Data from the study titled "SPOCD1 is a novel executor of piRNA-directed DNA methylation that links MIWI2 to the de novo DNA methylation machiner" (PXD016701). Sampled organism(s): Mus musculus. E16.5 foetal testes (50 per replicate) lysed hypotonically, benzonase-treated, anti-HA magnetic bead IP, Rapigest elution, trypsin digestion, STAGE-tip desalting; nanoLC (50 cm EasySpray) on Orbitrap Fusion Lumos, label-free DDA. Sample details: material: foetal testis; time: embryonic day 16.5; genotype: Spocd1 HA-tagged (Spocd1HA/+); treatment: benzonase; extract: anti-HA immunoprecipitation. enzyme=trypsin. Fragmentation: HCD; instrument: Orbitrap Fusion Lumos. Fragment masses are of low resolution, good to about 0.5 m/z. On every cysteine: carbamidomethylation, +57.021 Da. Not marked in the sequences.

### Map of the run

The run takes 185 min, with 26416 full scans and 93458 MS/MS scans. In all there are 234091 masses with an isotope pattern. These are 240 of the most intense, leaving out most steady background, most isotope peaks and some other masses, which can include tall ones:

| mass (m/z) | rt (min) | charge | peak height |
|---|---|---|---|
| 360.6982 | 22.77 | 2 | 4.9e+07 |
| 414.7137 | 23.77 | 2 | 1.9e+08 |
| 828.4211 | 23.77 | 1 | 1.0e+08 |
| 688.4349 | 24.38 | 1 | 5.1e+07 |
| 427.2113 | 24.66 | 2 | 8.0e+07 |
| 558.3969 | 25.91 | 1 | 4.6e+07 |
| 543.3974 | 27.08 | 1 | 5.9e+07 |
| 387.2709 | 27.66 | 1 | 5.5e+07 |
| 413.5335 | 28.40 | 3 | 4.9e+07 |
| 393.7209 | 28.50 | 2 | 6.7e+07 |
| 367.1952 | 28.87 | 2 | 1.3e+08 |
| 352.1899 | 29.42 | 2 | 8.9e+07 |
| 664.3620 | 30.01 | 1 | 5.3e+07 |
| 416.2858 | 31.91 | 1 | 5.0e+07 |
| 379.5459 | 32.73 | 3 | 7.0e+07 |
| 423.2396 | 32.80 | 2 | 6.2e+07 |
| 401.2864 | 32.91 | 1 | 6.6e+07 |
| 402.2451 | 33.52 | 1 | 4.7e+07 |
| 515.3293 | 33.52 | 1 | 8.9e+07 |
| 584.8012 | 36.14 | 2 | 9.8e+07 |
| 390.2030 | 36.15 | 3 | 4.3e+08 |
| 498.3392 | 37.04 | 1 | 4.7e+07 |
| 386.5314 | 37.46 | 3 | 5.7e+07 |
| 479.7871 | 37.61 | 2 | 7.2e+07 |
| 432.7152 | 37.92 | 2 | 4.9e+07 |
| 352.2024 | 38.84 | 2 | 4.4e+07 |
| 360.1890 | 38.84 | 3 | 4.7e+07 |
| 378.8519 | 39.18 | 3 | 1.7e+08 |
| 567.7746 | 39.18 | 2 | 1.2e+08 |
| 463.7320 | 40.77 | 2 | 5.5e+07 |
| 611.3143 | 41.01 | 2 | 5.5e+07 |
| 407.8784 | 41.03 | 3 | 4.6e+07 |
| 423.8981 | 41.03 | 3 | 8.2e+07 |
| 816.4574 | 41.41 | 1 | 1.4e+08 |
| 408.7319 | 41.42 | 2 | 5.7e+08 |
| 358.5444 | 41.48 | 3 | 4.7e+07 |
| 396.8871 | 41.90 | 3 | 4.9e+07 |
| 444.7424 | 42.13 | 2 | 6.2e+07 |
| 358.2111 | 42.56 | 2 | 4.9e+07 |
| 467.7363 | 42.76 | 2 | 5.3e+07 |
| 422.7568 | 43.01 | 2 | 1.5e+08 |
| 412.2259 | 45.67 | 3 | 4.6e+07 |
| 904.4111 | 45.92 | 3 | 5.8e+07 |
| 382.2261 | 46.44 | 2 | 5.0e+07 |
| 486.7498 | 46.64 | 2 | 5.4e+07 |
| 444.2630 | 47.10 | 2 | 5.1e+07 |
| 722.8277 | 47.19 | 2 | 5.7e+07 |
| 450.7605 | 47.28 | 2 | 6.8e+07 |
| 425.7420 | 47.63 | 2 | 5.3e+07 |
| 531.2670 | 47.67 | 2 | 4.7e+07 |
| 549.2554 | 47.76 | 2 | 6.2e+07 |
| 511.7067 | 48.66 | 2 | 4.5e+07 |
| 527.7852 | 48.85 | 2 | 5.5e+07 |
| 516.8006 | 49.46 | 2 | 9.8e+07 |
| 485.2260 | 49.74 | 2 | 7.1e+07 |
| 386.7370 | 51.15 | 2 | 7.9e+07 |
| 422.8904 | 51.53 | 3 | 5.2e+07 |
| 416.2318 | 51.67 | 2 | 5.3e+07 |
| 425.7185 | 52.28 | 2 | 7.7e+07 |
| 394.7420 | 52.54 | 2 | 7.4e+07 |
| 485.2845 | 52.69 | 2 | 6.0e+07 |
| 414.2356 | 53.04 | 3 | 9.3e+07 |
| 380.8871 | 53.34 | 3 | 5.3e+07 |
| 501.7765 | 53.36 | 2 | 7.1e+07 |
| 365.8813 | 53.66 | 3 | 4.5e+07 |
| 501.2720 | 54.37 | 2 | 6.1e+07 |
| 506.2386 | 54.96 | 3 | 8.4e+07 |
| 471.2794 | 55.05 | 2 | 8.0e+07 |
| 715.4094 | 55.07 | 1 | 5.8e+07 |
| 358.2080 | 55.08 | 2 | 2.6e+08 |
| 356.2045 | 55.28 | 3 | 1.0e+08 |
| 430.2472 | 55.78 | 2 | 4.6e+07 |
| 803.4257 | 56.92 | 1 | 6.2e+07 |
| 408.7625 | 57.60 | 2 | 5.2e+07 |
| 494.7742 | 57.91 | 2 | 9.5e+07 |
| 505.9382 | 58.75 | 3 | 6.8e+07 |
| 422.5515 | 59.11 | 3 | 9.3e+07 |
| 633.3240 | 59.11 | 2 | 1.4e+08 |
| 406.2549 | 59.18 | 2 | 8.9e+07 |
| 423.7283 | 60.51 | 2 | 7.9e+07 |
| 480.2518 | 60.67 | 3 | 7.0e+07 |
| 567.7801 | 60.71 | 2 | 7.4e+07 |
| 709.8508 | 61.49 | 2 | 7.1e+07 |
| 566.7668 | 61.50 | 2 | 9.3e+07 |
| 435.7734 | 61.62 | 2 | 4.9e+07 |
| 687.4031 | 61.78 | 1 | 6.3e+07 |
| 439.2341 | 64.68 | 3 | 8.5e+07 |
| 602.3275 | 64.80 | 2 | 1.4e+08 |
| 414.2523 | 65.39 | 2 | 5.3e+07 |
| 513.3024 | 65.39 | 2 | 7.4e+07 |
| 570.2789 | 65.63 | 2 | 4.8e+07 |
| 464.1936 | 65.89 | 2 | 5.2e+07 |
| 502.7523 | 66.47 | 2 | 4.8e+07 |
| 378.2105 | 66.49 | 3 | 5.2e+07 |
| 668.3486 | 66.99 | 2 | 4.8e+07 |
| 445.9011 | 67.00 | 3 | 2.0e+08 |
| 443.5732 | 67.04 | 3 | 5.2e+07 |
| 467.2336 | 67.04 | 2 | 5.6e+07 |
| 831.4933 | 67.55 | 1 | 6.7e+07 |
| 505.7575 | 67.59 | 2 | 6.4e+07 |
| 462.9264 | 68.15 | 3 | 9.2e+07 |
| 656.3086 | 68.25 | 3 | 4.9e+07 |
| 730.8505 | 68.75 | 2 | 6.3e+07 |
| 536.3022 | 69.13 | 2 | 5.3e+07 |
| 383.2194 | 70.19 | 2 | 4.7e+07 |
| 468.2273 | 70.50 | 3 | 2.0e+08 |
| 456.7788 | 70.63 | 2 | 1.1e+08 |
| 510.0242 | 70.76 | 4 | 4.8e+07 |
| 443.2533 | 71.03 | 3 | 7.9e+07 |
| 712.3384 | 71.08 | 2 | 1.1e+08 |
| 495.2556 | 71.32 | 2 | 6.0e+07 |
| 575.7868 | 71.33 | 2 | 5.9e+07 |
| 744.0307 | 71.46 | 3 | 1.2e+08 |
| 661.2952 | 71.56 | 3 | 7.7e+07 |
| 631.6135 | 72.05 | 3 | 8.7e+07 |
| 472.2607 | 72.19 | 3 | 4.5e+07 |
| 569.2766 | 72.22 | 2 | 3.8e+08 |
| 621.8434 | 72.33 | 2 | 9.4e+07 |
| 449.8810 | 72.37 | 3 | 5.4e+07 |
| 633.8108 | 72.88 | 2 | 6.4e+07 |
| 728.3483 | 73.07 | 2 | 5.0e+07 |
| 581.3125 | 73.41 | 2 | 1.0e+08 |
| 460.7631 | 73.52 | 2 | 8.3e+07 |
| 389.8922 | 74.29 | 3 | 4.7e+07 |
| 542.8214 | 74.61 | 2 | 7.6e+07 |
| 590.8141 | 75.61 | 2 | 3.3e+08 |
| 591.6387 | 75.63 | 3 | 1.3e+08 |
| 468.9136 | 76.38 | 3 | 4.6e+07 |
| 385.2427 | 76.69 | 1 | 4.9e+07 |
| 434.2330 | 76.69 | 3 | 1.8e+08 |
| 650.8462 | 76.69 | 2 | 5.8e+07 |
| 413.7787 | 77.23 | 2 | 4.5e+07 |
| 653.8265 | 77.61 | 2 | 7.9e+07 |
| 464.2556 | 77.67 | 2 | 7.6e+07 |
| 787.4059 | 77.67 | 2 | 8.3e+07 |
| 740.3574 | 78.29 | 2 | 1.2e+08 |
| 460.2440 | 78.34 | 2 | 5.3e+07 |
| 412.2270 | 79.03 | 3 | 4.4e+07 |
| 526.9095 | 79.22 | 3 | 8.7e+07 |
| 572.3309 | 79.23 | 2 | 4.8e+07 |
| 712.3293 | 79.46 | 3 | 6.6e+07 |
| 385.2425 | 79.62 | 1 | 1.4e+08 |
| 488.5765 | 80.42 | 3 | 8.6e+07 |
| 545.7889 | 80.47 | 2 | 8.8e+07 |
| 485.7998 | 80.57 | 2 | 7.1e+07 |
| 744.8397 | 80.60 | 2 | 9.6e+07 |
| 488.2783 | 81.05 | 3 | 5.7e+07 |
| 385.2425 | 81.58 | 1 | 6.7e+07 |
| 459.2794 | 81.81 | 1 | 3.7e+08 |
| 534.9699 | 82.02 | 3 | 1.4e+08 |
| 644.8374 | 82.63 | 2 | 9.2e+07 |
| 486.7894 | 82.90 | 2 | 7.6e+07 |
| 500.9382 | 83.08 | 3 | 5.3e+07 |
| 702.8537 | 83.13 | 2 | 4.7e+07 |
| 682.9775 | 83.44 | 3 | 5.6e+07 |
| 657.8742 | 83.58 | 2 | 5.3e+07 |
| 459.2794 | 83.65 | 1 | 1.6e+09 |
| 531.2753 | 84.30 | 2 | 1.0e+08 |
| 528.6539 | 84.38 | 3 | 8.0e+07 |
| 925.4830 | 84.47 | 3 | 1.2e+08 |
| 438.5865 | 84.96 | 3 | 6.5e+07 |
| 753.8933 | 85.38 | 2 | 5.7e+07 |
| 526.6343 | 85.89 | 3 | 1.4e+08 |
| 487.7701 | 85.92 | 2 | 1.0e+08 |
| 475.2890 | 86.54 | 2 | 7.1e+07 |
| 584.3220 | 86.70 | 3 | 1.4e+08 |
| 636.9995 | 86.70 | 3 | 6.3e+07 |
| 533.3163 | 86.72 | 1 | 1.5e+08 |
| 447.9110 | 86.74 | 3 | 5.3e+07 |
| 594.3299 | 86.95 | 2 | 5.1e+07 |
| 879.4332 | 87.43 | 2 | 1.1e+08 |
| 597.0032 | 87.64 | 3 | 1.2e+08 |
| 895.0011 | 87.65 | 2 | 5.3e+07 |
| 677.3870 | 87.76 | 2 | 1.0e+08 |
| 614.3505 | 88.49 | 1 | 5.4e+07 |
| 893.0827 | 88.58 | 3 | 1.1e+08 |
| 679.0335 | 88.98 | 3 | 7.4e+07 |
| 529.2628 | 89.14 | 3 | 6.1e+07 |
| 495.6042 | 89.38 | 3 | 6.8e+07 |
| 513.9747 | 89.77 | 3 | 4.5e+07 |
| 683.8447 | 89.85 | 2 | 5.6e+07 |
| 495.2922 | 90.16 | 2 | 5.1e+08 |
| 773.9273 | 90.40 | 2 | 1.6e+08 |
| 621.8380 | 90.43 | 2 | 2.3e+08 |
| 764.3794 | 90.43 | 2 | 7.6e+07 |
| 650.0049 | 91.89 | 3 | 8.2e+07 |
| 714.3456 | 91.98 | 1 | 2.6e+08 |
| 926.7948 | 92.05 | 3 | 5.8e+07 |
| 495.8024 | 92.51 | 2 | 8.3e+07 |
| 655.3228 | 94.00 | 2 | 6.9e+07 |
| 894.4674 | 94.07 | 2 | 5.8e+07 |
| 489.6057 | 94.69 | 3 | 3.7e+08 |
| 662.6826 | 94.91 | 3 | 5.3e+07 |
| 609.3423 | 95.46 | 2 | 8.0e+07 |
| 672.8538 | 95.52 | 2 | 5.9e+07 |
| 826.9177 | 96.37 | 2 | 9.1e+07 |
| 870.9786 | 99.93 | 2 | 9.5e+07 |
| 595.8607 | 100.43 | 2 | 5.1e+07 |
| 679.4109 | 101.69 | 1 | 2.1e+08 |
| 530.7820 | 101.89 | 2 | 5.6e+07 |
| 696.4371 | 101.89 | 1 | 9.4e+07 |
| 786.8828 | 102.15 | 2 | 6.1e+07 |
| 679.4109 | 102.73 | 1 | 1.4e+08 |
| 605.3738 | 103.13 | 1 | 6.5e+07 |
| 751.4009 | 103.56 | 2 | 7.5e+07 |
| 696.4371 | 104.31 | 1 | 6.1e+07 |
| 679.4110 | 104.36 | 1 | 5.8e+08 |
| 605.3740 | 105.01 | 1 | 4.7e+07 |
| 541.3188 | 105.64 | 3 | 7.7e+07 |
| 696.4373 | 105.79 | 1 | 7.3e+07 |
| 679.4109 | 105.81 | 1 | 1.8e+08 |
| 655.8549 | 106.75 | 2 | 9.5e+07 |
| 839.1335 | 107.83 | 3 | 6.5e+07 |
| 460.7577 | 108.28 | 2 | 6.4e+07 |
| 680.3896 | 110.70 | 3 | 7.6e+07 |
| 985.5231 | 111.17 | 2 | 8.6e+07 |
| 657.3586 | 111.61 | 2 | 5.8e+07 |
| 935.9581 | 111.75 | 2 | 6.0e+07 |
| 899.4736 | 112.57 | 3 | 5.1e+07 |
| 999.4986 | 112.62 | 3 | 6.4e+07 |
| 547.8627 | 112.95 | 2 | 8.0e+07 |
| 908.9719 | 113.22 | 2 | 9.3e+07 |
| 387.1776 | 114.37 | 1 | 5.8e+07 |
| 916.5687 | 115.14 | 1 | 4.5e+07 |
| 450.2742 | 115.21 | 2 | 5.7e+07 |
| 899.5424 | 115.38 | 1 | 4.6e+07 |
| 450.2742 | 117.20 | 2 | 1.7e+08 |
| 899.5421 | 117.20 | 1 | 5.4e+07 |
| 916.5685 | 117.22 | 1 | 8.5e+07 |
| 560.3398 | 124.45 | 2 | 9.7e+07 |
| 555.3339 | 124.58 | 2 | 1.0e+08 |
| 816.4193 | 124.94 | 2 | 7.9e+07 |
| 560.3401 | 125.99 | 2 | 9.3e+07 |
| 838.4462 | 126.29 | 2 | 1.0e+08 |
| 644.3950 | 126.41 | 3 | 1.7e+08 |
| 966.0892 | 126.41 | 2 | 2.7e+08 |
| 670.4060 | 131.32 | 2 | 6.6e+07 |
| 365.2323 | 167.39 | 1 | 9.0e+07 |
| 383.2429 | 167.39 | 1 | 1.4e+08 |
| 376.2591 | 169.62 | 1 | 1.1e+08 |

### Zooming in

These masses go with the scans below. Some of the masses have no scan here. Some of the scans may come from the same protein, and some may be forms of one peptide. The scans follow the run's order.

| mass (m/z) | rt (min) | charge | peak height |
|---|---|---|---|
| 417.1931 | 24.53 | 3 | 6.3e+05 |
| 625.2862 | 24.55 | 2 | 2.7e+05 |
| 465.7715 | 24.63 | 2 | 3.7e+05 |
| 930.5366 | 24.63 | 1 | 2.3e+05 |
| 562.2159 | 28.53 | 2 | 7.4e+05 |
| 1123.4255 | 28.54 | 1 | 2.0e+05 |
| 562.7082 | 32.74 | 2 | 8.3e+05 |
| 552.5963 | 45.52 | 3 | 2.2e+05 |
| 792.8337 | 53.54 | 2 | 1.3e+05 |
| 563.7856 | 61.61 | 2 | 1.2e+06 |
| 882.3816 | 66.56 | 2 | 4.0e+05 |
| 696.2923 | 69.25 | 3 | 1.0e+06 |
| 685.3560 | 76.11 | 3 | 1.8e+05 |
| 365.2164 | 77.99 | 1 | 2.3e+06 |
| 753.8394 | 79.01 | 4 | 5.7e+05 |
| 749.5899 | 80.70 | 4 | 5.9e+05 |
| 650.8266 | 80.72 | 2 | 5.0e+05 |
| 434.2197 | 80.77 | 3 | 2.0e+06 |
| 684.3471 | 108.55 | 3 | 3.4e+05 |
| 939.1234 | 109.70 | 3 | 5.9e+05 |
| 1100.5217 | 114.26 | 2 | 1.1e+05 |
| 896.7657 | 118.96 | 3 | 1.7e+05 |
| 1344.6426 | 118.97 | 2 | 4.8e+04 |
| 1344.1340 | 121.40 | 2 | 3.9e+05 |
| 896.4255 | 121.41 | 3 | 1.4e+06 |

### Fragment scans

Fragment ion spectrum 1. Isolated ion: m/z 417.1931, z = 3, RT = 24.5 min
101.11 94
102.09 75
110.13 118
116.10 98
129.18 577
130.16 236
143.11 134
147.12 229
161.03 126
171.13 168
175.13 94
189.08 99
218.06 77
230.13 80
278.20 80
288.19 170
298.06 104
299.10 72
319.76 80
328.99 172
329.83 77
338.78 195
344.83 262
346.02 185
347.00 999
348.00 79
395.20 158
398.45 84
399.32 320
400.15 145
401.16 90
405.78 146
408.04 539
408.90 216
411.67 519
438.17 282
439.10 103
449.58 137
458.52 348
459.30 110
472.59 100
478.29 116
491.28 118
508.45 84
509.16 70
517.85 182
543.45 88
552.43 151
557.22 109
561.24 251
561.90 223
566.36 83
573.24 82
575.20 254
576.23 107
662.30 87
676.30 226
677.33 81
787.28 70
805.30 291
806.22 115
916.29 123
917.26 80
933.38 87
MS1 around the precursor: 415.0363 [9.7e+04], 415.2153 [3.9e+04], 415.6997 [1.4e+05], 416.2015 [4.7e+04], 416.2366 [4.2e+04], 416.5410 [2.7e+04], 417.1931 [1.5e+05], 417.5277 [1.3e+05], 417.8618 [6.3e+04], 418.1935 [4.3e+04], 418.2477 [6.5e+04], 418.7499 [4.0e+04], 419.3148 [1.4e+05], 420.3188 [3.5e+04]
Peptide: KSTQETHCMK
Assignment confidence: 99%
Other contenders: none
Marked peaks:
- a1, 101.11
- Imm-H, 110.13
- y1-18, 129.18
- y1, 147.12
- y2, 278.20
- y5(2+), 338.78
- y3, 438.17
- y3 13C, 439.10
- y8(2+), 517.85
- b9(2+) or y9-18(2+), 552.43
- y4-18 or b5-17, 557.22
- y9(2+), 561.24
- y4, 575.20
- y4 13C, 576.23
- y5, 676.30
- y5 13C, 677.33
- y6-18, 787.28
- y6, 805.30
- y6 13C, 806.22
- y7, 933.38

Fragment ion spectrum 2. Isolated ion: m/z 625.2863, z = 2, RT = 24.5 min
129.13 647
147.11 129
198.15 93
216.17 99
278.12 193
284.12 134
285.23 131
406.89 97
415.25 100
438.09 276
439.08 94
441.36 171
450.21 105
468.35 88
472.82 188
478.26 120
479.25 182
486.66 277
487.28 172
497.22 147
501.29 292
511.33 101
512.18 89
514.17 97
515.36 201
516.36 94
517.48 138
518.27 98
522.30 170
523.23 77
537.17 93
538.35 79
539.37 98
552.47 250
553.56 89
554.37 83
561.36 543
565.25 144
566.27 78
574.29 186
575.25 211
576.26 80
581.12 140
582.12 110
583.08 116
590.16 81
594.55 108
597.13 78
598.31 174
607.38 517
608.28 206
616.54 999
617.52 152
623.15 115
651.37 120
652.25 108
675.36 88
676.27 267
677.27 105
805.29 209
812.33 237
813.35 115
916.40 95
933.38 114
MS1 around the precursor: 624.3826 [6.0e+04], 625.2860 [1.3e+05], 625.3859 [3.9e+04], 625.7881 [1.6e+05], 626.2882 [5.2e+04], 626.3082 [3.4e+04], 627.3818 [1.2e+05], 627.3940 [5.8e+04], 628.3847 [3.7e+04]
The same neutral mass as scan 1, in a different charge state and at about the same time. The peaks in common include that scan's y1, y2, y3, y4, y5, y6, y7 and y9(2+).
Peptide: KSTQETHCMK
Assignment confidence: 99%
Other contenders: none
Marked peaks:
- y1-18, 129.13
- y1, 147.11
- b2-18, 198.15
- b2, 216.17
- y2, 278.12
- y3, 438.09
- y3 13C, 439.08
- y9(2+), 561.36
- b5, 574.29
- y4, 575.25
- y4 13C, 576.26
- parent-18(2+), 616.54
- b6, 675.36
- y5, 676.27
- y5 13C, 677.27
- y6, 805.29
- b7, 812.33
- b7 13C, 813.35
- y7, 933.38

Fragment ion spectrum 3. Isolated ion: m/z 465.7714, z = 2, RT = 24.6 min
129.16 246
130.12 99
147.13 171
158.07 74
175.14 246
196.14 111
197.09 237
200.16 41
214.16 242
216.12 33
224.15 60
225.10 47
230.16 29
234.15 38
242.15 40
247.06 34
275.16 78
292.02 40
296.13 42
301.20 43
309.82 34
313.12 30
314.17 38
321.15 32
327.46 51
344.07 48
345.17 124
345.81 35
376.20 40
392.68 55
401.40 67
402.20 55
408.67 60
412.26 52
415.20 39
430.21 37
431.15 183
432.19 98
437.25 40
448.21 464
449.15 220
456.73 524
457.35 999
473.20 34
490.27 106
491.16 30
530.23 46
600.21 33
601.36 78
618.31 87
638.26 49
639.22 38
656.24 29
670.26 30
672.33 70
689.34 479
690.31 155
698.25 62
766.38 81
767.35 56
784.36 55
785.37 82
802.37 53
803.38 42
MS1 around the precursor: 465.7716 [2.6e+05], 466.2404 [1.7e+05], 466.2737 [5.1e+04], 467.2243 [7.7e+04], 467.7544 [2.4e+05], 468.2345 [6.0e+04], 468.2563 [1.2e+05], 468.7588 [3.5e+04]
Peptide: QIAQNTKK
Assignment confidence: 99%
Other contenders: none
Marked peaks:
- y1-18, 129.16
- y1, 147.13
- a2, 214.16
- b2-18, 224.15
- b2, 242.15
- y2, 275.16
- b3-17, 296.13
- b3, 313.12
- y6(2+), 345.17
- y3, 376.20
- parent-18(2+), 456.73
- y4-17, 473.20
- y4, 490.27
- y4 13C, 491.16
- y5-18, 600.21
- y5-17, 601.36
- y5, 618.31
- b6-18, 638.26
- b6, 656.24
- y6-17, 672.33
- y6, 689.34
- y6 13C, 690.31
- b7-18, 766.38
- b7, 784.36
- y7-17, 785.37
- y7, 802.37

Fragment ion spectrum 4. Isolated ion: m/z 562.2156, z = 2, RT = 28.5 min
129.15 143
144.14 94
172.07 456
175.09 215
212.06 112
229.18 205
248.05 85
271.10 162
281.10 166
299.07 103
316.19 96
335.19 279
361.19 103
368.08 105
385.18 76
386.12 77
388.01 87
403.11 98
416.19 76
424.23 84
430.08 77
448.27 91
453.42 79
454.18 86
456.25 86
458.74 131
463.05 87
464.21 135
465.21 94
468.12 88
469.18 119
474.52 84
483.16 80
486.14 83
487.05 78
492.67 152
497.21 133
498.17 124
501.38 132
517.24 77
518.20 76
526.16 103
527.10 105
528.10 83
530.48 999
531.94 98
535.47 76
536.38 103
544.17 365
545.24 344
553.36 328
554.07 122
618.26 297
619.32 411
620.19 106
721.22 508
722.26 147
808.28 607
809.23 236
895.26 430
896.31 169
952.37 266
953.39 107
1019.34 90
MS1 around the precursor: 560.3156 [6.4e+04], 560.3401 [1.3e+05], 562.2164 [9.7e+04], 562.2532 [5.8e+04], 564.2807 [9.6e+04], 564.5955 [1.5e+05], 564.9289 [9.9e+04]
Peptide: NGGSSCPECR
Assignment confidence: 99%
Other contenders: none
Marked peaks:
- a2, 144.14
- b2, 172.07
- y1, 175.09
- b3-17, 212.06
- b3, 229.18
- b4-17, 299.07
- b4, 316.19
- y2, 335.19
- y5(2+), 361.19
- b5-18, 385.18
- b5-17, 386.12
- b5, 403.11
- y7(2+), 448.27
- y3, 464.21
- y4-17, 544.17
- parent-18(2+), 553.36
- y5, 721.22
- y5 13C, 722.26
- y6, 808.28
- y6 13C, 809.23
- y7, 895.26
- y7 13C, 896.31
- y8, 952.37
- y8 13C, 953.39

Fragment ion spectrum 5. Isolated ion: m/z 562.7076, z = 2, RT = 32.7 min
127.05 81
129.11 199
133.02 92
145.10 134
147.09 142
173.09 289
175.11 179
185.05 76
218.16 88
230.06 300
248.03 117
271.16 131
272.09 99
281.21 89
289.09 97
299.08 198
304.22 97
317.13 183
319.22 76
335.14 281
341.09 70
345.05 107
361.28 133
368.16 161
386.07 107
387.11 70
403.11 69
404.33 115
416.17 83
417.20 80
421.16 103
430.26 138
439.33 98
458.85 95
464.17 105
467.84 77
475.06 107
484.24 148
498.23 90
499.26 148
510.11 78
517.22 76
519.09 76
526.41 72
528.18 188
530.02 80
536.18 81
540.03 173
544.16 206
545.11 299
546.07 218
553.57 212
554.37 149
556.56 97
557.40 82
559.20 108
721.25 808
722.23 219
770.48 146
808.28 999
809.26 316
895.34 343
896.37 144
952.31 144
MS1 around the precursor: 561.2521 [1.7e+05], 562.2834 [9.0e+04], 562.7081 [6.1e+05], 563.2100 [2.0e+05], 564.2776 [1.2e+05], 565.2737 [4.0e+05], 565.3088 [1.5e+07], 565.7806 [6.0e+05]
Compared with scan 4, this peptide measures about 0.98 Da heavier. Shared peaks include scan 4's y1, y2, y3, y5, y5(2+), y6, y7 and y8.
Peptide: N[+0.9840]GGSSCPECR
Assignment confidence: 98%
Other contenders: none
Marked peaks:
- a2, 145.10
- b2, 173.09
- y1, 175.11
- b3, 230.06
- a4, 289.09
- b4-18, 299.08
- b4, 317.13
- y2, 335.14
- y5(2+), 361.28
- b5-18, 386.07
- y3, 464.17
- y8-18(2+), 467.84
- a6, 536.18
- y4-17, 544.16
- parent-18(2+), 553.57
- y5, 721.25
- y5 13C, 722.23
- y6, 808.28
- y6 13C, 809.26
- y7, 895.34
- y7 13C, 896.37
- y8, 952.31

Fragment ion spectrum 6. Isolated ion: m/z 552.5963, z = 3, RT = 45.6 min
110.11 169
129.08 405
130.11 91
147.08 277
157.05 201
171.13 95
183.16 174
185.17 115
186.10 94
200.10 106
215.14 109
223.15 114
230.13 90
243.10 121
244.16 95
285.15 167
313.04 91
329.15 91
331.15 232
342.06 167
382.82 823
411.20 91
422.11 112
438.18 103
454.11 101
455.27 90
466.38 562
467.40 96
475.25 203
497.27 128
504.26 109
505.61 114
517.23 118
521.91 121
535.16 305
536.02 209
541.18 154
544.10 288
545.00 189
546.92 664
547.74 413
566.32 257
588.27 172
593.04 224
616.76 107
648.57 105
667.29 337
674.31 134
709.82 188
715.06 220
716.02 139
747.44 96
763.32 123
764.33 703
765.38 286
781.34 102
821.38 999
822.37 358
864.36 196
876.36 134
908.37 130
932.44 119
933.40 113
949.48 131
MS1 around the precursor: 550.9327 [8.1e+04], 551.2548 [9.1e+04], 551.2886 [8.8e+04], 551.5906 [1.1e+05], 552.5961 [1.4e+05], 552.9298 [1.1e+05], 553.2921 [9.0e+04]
Peptide: QVDESSTKVDEYGAK
Assignment confidence: 99%
Other contenders: none
Marked peaks:
- y1-18, 129.08
- y1, 147.08
- a2 or y2-18, 200.10
- y4 or b8(2+), 438.18
- b4-18, 454.11
- b5-18, 541.18
- parent-18(3+), 546.92
- y11(2+), 593.04
- y13(2+), 715.06
- b7, 747.44
- y14(2+), 764.33
- y7, 781.34

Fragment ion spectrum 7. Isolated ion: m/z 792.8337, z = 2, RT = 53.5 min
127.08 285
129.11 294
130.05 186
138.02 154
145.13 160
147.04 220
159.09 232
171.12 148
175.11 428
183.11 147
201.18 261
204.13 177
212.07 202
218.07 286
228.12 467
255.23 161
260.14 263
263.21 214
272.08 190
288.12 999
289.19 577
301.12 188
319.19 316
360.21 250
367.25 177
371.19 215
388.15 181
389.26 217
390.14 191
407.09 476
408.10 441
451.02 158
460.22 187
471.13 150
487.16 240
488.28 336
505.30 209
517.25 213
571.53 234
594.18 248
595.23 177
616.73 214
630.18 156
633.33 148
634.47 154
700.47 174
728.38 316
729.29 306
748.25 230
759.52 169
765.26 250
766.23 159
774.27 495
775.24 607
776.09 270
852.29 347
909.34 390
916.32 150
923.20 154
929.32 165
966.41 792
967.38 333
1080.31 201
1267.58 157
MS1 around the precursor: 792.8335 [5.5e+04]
Peptide: GCTWNGGSNYQANR
Assignment confidence: 99%
Other contenders: none
Marked peaks:
- Imm-W, 159.09
- y1, 175.11
- b2, 218.07
- y2, 289.19
- b3-18, 301.12
- b3, 319.19
- y3, 360.21
- b4-18, 487.16
- y4, 488.28
- b4, 505.30
- y5-18, 633.33
- y6, 765.26
- y6 13C, 766.23
- y7, 852.29
- y8, 909.34
- b9-18, 916.32
- y9, 966.41
- y9 13C, 967.38
- b10-17 or y10, 1080.31

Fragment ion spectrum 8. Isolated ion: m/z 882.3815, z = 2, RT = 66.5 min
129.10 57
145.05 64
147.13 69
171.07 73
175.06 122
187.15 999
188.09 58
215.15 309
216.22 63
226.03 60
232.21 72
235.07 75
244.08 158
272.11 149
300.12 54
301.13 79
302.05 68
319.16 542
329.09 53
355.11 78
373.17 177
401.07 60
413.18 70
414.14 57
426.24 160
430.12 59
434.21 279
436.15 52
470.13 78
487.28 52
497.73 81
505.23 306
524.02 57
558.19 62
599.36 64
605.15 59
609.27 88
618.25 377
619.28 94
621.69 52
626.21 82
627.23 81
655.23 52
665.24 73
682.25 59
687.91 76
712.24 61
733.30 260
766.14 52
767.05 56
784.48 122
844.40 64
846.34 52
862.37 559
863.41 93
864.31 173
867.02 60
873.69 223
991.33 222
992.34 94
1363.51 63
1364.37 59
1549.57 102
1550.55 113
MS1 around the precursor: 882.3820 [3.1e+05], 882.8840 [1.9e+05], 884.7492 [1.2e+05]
Peptide: TLGENEEEEDLADSGR
Assignment confidence: 99%
Other contenders: none
Marked peaks:
- y1, 175.06
- a2, 187.15
- b2, 215.15
- y2, 232.21
- a3, 244.08
- b3, 272.11
- y3-18, 301.13
- y3, 319.16
- a4, 373.17
- b4, 401.07
- y4, 434.21
- y5, 505.23
- y6, 618.25
- y6 13C, 619.28
- b6-18, 626.21
- y12(2+), 682.25
- y7, 733.30
- y8-18, 844.40
- y8, 862.37
- y8 13C, 863.41
- y9, 991.33
- y9 13C, 992.34
- y12, 1363.51
- y12 13C, 1364.37
- y14, 1549.57
- y14 13C, 1550.55

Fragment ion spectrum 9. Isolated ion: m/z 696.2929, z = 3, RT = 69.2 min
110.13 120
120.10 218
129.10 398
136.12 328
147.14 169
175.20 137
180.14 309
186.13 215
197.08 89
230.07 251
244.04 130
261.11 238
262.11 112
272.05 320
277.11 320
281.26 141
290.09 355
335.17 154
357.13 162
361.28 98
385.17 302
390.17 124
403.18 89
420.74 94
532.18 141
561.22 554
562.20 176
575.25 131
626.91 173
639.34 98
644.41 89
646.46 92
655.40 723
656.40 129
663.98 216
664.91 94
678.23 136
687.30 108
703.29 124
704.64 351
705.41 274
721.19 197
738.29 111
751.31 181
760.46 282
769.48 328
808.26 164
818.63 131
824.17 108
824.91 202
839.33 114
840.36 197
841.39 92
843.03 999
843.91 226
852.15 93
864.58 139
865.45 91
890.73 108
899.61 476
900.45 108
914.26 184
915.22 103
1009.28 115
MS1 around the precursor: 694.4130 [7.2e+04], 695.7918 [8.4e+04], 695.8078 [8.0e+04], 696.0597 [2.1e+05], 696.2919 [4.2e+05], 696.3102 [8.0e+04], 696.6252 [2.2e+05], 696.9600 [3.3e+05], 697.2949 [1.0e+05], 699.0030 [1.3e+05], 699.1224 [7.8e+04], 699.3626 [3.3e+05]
Relative to scan 5, this peptide measures about 962.46 Da heavier. Shared peaks include scan 5's y1, y2, y5, y5(2+) and y6.
Peptide: ECIFEVGKN[+0.9840]GGSSCPECR
Assignment confidence: 95%
Other contenders: none
Marked peaks:
- Imm-F, 120.10
- y1, 175.20
- b2-18, 272.05
- y4(2+), 281.26
- b2, 290.09
- y2, 335.17
- y5(2+), 361.28
- b3-18, 385.17
- b3, 403.18
- b4-18, 532.18
- y4, 561.22
- y4 13C, 562.20
- y11(2+), 626.91
- y12(2+), 655.40
- y5-18, 703.29
- y13(2+), 704.64
- y5, 721.19
- y14-18(2+) or b6-18, 760.46
- y14(2+), 769.48
- y6, 808.26
- y15(2+), 843.03
- y16(2+), 899.61
- y9, 1009.28

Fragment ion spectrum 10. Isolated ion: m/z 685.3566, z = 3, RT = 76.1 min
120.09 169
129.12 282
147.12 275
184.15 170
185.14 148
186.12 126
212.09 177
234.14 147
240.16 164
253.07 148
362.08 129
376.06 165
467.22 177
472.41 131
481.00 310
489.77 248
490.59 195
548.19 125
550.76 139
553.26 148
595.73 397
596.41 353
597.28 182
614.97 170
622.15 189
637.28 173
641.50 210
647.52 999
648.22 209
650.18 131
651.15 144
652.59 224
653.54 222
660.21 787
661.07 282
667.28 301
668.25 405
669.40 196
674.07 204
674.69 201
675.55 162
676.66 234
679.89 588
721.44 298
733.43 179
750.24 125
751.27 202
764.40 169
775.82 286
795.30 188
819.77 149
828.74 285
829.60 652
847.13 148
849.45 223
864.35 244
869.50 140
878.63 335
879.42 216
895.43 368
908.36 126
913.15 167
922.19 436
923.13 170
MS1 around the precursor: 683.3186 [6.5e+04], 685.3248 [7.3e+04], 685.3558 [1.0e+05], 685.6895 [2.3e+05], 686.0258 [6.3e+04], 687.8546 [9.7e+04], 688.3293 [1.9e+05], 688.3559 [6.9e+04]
Peptide: NPSVSEHLPDEKVQLFSK
Assignment confidence: 99%
Other contenders: none
Marked peaks:
- Imm-F, 120.09
- y1-18, 129.12
- y1, 147.12
- a2, 184.15
- b2, 212.09
- y2, 234.14
- b5-18, 467.22
- y12(3+) or b9(2+), 481.00
- y10(2+), 595.73
- y5, 622.15
- y17(3+), 647.52
- y11(2+), 652.59
- b12(2+), 667.28
- y6, 721.44
- b7, 751.27
- y7, 849.45
- b8, 864.35
- y15(2+), 878.63
- y16(2+), 922.19

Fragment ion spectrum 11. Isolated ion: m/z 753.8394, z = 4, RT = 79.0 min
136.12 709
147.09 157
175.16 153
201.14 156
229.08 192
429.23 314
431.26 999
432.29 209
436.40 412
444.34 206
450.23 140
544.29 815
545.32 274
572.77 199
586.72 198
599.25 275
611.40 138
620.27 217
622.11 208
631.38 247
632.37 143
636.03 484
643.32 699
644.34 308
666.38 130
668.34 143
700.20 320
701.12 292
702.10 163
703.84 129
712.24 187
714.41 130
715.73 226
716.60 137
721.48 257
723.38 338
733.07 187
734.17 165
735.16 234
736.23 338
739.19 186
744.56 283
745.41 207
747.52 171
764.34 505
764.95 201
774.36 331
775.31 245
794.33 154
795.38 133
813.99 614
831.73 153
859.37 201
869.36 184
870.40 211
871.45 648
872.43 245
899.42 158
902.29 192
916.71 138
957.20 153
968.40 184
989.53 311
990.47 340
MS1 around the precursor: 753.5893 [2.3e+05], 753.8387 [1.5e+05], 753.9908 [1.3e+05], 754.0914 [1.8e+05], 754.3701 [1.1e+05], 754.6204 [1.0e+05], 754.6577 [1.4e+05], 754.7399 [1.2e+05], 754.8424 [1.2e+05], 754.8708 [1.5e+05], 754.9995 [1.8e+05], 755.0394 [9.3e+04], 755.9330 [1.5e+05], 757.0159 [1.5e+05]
Peptide: M[+15.9949]GDTHQNVSDNEERFSNYPMVLGAQR at M+1
Assignment confidence: 90%
Other contenders: none
Marked peaks:
- Imm-Y, 136.12
- y1, 175.16
- y4, 431.26
- y4 13C, 432.29
- y8(2+), 436.40
- b8(2+), 450.23
- y5, 544.29
- y5 13C, 545.32
- y6, 643.32
- y6 13C, 644.34
- y7, 774.36
- y8, 871.45
- y8 13C, 872.43
- b8 or y15(2+), 899.42
- b9-18, 968.40
- b17(2+), 989.53

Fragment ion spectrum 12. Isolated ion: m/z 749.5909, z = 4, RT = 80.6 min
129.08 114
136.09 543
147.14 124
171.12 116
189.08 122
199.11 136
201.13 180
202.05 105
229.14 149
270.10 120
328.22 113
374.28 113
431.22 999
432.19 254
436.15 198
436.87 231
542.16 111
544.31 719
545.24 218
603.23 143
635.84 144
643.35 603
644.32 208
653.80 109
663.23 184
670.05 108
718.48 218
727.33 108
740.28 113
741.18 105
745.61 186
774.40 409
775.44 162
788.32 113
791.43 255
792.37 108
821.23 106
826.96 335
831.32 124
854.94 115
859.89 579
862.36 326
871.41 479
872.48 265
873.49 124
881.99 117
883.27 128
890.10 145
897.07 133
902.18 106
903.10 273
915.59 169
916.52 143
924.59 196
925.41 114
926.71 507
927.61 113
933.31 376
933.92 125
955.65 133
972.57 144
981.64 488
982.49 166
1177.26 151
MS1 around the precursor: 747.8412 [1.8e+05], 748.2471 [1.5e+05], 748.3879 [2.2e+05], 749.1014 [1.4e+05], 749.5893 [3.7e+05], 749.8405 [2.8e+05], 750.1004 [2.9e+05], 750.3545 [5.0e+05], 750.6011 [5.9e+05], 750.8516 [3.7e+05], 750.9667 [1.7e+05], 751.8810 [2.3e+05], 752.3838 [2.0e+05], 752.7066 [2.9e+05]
Peptide: MGDTHQNVSDNEERFSNYPMVLGAQR
Assignment confidence: 99%
Other contenders: none
Marked peaks:
- Imm-Y, 136.09
- b2-18, 171.12
- b2, 189.08
- y3, 374.28
- y4, 431.22
- y4 13C, 432.19
- b5, 542.16
- y5, 544.31
- y5 13C, 545.24
- y6, 643.35
- y6 13C, 644.32
- y7, 774.40
- y7 13C, 775.44
- y8, 871.41
- y8 13C, 872.48
- b8, 883.27
- y15-18(2+), 890.10
- b16-18(2+), 915.59
- b16(2+), 924.59
- b17-18(2+), 972.57
- b17(2+), 981.64
- b20(2+), 1177.26

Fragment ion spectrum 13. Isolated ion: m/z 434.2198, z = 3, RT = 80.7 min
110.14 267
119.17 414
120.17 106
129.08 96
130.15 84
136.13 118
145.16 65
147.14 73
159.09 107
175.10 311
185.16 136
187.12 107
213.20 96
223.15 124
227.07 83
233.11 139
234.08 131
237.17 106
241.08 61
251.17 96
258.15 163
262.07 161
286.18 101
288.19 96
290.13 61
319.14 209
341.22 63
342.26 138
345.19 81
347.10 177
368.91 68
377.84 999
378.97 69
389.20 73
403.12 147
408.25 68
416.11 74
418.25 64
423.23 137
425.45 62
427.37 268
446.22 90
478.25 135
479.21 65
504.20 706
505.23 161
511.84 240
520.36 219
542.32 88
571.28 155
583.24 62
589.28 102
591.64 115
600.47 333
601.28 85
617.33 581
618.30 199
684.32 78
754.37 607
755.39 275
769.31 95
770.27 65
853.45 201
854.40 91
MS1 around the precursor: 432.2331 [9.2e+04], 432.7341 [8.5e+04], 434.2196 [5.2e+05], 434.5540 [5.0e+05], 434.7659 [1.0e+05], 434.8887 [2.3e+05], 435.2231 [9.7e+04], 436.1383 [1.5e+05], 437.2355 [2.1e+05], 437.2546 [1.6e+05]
Peptide: TCWVHITLDR
Assignment confidence: 99%
Other contenders: none
Marked peaks:
- Imm-H, 110.14
- Imm-W, 159.09
- y1, 175.10
- b2, 262.07
- y2, 290.13
- y6(2+), 377.84
- y3, 403.12
- y7-18(2+), 418.25
- y7(2+), 427.37
- y4, 504.20
- y4 13C, 505.23
- y8(2+), 520.36
- y9(2+), 600.47
- y5, 617.33
- y5 13C, 618.30
- b5, 684.32
- y6, 754.37
- y6 13C, 755.39
- y7, 853.45
- y7 13C, 854.40

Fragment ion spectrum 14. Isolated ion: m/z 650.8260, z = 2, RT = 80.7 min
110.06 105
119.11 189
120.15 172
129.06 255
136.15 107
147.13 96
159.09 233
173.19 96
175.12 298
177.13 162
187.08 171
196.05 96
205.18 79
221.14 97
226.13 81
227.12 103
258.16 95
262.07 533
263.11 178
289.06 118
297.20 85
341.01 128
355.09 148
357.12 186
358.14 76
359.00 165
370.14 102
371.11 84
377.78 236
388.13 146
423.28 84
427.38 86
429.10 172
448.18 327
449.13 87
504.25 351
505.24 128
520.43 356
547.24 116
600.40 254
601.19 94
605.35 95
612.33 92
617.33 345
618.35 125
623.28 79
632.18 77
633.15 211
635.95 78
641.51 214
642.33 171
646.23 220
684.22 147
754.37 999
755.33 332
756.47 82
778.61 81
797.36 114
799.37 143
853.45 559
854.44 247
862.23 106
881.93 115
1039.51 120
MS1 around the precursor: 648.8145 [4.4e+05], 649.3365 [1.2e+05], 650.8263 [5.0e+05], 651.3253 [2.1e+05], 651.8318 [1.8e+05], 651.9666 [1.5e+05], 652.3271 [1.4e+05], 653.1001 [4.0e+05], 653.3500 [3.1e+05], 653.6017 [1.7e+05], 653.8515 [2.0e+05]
The same neutral mass as scan 13, in a different charge state and at about the same time. Recurring here: scan 13's y1, y4, y5, y6, y6(2+), y7, y7(2+) and y8(2+).
Peptide: TCWVHITLDR
Assignment confidence: 99%
Other contenders: none
Marked peaks:
- Imm-H, 110.06
- Imm-W, 159.09
- y1, 175.12
- b2, 262.07
- y6(2+), 377.78
- y7(2+), 427.38
- b3, 448.18
- b3 13C, 449.13
- y4, 504.25
- y4 13C, 505.24
- y8(2+), 520.43
- b4, 547.24
- y9(2+) or y5-17, 600.40
- y5, 617.33
- y5 13C, 618.35
- b5, 684.22
- y6, 754.37
- y6 13C, 755.33
- b6, 797.36
- y7, 853.45
- y7 13C, 854.44
- y8, 1039.51

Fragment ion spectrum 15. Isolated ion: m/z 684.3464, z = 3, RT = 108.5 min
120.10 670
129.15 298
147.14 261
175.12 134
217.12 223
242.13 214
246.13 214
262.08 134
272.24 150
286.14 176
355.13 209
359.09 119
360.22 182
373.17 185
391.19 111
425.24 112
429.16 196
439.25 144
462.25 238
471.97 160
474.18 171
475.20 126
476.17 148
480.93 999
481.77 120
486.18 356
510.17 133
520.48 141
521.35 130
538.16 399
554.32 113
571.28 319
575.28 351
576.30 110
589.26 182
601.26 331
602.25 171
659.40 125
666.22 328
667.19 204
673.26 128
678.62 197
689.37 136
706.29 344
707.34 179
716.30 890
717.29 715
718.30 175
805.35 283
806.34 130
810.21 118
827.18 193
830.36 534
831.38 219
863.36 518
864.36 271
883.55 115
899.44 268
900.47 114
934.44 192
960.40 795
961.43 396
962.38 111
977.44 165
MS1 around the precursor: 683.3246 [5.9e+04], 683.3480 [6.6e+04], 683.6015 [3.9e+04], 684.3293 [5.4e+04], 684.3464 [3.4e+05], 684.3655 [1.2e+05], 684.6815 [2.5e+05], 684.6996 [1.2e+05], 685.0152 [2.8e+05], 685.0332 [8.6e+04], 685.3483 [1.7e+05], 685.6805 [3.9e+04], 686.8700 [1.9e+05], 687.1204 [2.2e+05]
Peptide: IKSCEVLFNPFDDITPR
Assignment confidence: 99%
Other contenders: none
Marked peaks:
- Imm-F, 120.10
- y1, 175.12
- b2, 242.13
- y2, 272.24
- y3-18, 355.13
- b6(2+) or y6(2+), 359.09
- y3, 373.17
- y8(2+), 480.93
- y4, 486.18
- y9(2+), 538.16
- y5, 601.26
- y5 13C, 602.25
- parent-18(3+), 678.62
- y6, 716.30
- b7, 830.36
- b7 13C, 831.38
- y7, 863.36
- y7 13C, 864.36
- y8, 960.40
- y8 13C, 961.43
- b8, 977.44

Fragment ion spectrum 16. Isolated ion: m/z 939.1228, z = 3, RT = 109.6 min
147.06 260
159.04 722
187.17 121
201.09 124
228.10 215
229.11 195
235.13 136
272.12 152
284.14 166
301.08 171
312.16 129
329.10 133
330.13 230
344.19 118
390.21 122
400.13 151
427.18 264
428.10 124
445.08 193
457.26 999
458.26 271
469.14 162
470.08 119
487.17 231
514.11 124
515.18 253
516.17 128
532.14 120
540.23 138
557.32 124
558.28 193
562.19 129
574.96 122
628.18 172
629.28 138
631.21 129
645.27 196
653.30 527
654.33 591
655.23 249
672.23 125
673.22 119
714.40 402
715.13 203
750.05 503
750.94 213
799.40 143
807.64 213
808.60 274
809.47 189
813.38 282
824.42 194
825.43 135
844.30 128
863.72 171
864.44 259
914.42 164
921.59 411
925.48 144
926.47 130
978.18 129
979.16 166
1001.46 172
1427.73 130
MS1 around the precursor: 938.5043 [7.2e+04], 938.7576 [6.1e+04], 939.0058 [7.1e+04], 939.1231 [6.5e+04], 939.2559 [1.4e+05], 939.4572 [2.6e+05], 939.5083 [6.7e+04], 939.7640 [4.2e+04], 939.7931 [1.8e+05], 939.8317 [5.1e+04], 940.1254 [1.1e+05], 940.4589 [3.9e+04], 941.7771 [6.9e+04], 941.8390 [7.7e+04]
Peptide: SGSWNLDTLDIDAPDLTSTCPVPGRK
Assignment confidence: 99%
Other contenders: none
Marked peaks:
- y1, 147.06
- Imm-W, 159.04
- b4-18, 400.13
- y4, 457.26
- y4 13C, 458.26
- b5-18, 514.11
- b5-17, 515.18
- b5, 532.14
- b6-17, 628.18
- b6, 645.27
- y6, 653.30
- y13(2+), 714.40
- y14(2+), 750.05
- y15(2+), 807.64
- y7, 813.38
- b8-17, 844.30
- y16(2+), 864.44
- y8, 914.42
- y17(2+), 921.59
- y18(2+), 978.18
- y9, 1001.46
- y13, 1427.73

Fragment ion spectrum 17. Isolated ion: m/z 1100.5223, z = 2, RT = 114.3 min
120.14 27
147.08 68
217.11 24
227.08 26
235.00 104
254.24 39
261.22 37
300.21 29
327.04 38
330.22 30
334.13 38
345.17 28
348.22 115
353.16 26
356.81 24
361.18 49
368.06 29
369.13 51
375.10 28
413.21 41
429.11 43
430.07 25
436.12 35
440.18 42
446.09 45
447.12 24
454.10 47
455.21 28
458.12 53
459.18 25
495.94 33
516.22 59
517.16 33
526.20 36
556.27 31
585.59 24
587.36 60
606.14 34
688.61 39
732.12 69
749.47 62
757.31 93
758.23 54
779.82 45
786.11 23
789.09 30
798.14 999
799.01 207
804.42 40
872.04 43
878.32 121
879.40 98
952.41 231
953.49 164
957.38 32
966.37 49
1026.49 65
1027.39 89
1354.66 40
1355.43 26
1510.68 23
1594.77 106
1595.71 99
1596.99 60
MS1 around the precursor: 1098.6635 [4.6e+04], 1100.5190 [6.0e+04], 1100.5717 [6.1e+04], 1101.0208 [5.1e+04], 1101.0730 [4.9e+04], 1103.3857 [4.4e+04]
Peptide: SFLIDNGVCLDSFSQAAAER
Assignment confidence: 90%
Other contenders: none
Marked peaks:
- Imm-F, 120.14
- b2-18, 217.11
- b2, 235.00
- b3-18, 330.22
- b3, 348.22
- y3, 375.10
- y4-17, 429.11
- y4, 446.09
- y5, 517.16
- y8, 879.40
- y9, 966.37
- y12, 1354.66
- y14, 1510.68

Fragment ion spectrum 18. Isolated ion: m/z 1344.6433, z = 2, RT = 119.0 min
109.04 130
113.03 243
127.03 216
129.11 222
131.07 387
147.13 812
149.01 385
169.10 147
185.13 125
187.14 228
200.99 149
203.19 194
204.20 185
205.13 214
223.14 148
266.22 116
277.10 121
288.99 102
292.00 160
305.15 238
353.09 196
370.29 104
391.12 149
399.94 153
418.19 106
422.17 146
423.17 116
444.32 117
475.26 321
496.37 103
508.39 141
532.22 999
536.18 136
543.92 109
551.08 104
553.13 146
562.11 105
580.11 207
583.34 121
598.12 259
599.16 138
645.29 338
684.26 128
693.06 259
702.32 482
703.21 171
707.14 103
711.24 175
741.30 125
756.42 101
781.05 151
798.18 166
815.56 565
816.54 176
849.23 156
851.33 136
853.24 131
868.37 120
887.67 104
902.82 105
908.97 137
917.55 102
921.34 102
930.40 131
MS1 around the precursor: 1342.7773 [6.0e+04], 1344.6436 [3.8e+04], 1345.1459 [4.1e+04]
Peptide: QGPSSGTLSAQLEEDEEDLGIGGLTGK
Assignment confidence: 90%
Other contenders: none
Marked peaks:
- y1-18, 129.11
- y1, 147.13
- b2-17, 169.10
- b3-17, 266.22
- y3, 305.15
- b4-17, 353.09
- b4, 370.29
- y4, 418.19
- y5, 475.26
- y6, 532.22
- b7-17, 598.12
- y7, 645.29
- y8, 702.32
- y8 13C, 703.21
- b8-17, 711.24
- y9, 815.56
- y9 13C, 816.54
- b10-18, 868.37
- y10, 930.40

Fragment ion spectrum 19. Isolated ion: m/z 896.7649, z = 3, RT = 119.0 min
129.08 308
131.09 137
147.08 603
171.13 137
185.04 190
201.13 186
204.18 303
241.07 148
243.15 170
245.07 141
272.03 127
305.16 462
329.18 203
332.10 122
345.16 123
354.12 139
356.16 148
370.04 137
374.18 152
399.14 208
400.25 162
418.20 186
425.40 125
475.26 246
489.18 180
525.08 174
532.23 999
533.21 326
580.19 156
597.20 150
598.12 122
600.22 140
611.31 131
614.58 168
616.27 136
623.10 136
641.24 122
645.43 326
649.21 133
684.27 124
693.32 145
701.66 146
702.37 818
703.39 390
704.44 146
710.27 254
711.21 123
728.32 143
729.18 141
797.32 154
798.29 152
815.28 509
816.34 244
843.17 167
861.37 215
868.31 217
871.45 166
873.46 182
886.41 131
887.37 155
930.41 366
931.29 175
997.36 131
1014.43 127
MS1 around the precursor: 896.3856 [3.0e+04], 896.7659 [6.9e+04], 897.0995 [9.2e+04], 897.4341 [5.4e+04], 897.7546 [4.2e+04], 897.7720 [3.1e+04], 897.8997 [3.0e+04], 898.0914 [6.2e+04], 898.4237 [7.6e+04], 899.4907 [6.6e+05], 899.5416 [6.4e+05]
Same neutral mass as scan 18, in a different charge state and at about the same time. The peaks in common include scan 18's y1, y3, y4, y5, y6, y7, y8 and y10.
Peptide: QGPSSGTLSAQLEEDEEDLGIGGLTGK
Assignment confidence: 99%
Other contenders: none
Marked peaks:
- y1-18, 129.08
- y1, 147.08
- y2, 204.18
- y3, 305.16
- b4, 370.04
- y4, 418.20
- y5, 475.26
- y6, 532.23
- y6 13C, 533.21
- b7-18, 597.20
- y7, 645.43
- b14-18(2+) or y8-18, 684.27
- b14(2+), 693.32
- y8, 702.37
- y8 13C, 703.39
- b8-18, 710.27
- b8-18 13C, 711.21
- b8, 728.32
- b9-18, 797.32
- b16(2+) or b9, 815.28
- b10, 886.41
- y10, 930.41
- y10 13C, 931.29
- b11, 1014.43

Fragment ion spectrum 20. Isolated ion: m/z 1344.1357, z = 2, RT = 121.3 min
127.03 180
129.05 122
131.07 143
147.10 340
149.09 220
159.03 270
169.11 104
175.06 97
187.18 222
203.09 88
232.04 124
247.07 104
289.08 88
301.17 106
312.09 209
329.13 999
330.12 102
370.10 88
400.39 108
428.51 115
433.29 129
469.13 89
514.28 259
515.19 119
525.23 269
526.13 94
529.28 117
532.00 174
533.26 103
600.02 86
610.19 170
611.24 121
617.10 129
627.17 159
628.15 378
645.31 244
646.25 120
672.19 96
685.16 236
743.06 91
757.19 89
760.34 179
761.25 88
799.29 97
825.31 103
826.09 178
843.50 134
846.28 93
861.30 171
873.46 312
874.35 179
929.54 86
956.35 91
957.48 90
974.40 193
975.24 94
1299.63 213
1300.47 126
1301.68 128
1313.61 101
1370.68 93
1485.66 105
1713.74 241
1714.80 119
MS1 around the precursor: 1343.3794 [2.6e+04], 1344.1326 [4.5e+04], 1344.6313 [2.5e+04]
Compared with scan 16, this peptide measures about 128.09 Da lighter. The peaks in common include scan 16's b6. Moved by the same mass: that scan's y4 to 329.13 (y3 here), y6 to 525.23 (y5 here), y7 to 685.16 (y6 here), y9 to 873.46 (y8 here), y13 to 1299.63 (y12 here).
Peptide: SGSWNLDTLDIDAPDLTSTCPVPGR
Assignment confidence: 99%
Other contenders: none
Marked peaks:
- b2-18, 127.03
- Imm-W, 159.03
- y1, 175.06
- b3 or y2, 232.04
- y3-17, 312.09
- y3, 329.13
- b5-18, 514.28
- y5, 525.23
- y5 13C, 526.13
- b6-18, 627.17
- b6-17, 628.15
- b6, 645.31
- b6 13C, 646.25
- y6, 685.16
- b7, 760.34
- b7 13C, 761.25
- b8, 861.30
- y8, 873.46
- y8 13C, 874.35
- b9-18, 956.35
- b9 or y9, 974.40
- y12, 1299.63
- y13, 1370.68
- y14 or b14, 1485.66
- y16 or b16, 1713.74

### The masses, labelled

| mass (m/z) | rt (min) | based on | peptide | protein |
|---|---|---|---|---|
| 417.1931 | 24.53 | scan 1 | KSTQETHCMK | Trim21 |
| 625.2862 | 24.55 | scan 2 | KSTQETHCMK | Trim21 |
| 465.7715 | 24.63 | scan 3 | QIAQNTKK | Trim21 |
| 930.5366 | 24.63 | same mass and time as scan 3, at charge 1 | QIAQNTKK | Trim21 |
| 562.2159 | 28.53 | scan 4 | NGGSSCPECR | Trim21 |
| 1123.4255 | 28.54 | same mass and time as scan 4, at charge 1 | NGGSSCPECR | Trim21 |
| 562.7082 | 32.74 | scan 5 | N[+0.9840]GGSSCPECR | Trim21 |
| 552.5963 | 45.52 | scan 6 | QVDESSTKVDEYGAK | Ercc3 |
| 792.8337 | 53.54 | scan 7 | GCTWNGGSNYQANR | Riok1 |
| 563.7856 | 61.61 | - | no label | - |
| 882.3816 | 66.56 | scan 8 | TLGENEEEEDLADSGR | Rbm19 |
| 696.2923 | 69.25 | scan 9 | ECIFEVGKN[+0.9840]GGSSCPECR | Trim21 |
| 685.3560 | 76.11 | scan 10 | NPSVSEHLPDEKVQLFSK | Pcm1 |
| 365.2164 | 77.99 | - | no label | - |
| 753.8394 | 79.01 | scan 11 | M[+15.9949]GDTHQNVSDNEERFSNYPMVLGAQR at M+1 | a variant or close relative of Trim21 |
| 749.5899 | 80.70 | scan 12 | MGDTHQNVSDNEERFSNYPMVLGAQR | a variant or close relative of Trim21 |
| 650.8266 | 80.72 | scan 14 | TCWVHITLDR | Trim21 |
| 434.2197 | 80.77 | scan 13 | TCWVHITLDR | Trim21 |
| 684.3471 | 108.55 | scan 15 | IKSCEVLFNPFDDITPR | Cwc27 |
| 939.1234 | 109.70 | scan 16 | SGSWNLDTLDIDAPDLTSTCPVPGRK | Trim21 |
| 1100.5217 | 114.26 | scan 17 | SFLIDNGVCLDSFSQAAAER | Rbm19 |
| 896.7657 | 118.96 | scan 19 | QGPSSGTLSAQLEEDEEDLGIGGLTGK | Tubgcp4 |
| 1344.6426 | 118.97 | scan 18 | QGPSSGTLSAQLEEDEEDLGIGGLTGK | Tubgcp4 |
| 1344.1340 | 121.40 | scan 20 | SGSWNLDTLDIDAPDLTSTCPVPGR | Trim21 |
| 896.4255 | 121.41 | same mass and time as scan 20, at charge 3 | SGSWNLDTLDIDAPDLTSTCPVPGR | Trim21 |

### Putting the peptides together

- Scans 1, 2, 3, 4, 5, 9, 11, 12, 13, 14, 16 and 20: 8 peptides of E3 ubiquitin-protein ligase TRIM21 (Trim21, Q62191) or of its close relatives.
- Scans 8 and 17: 2 peptides of Probable RNA-binding protein 19 (Rbm19, Q8R3C6). These scans cover residues 386-401 and 562-581 of its 952 residues.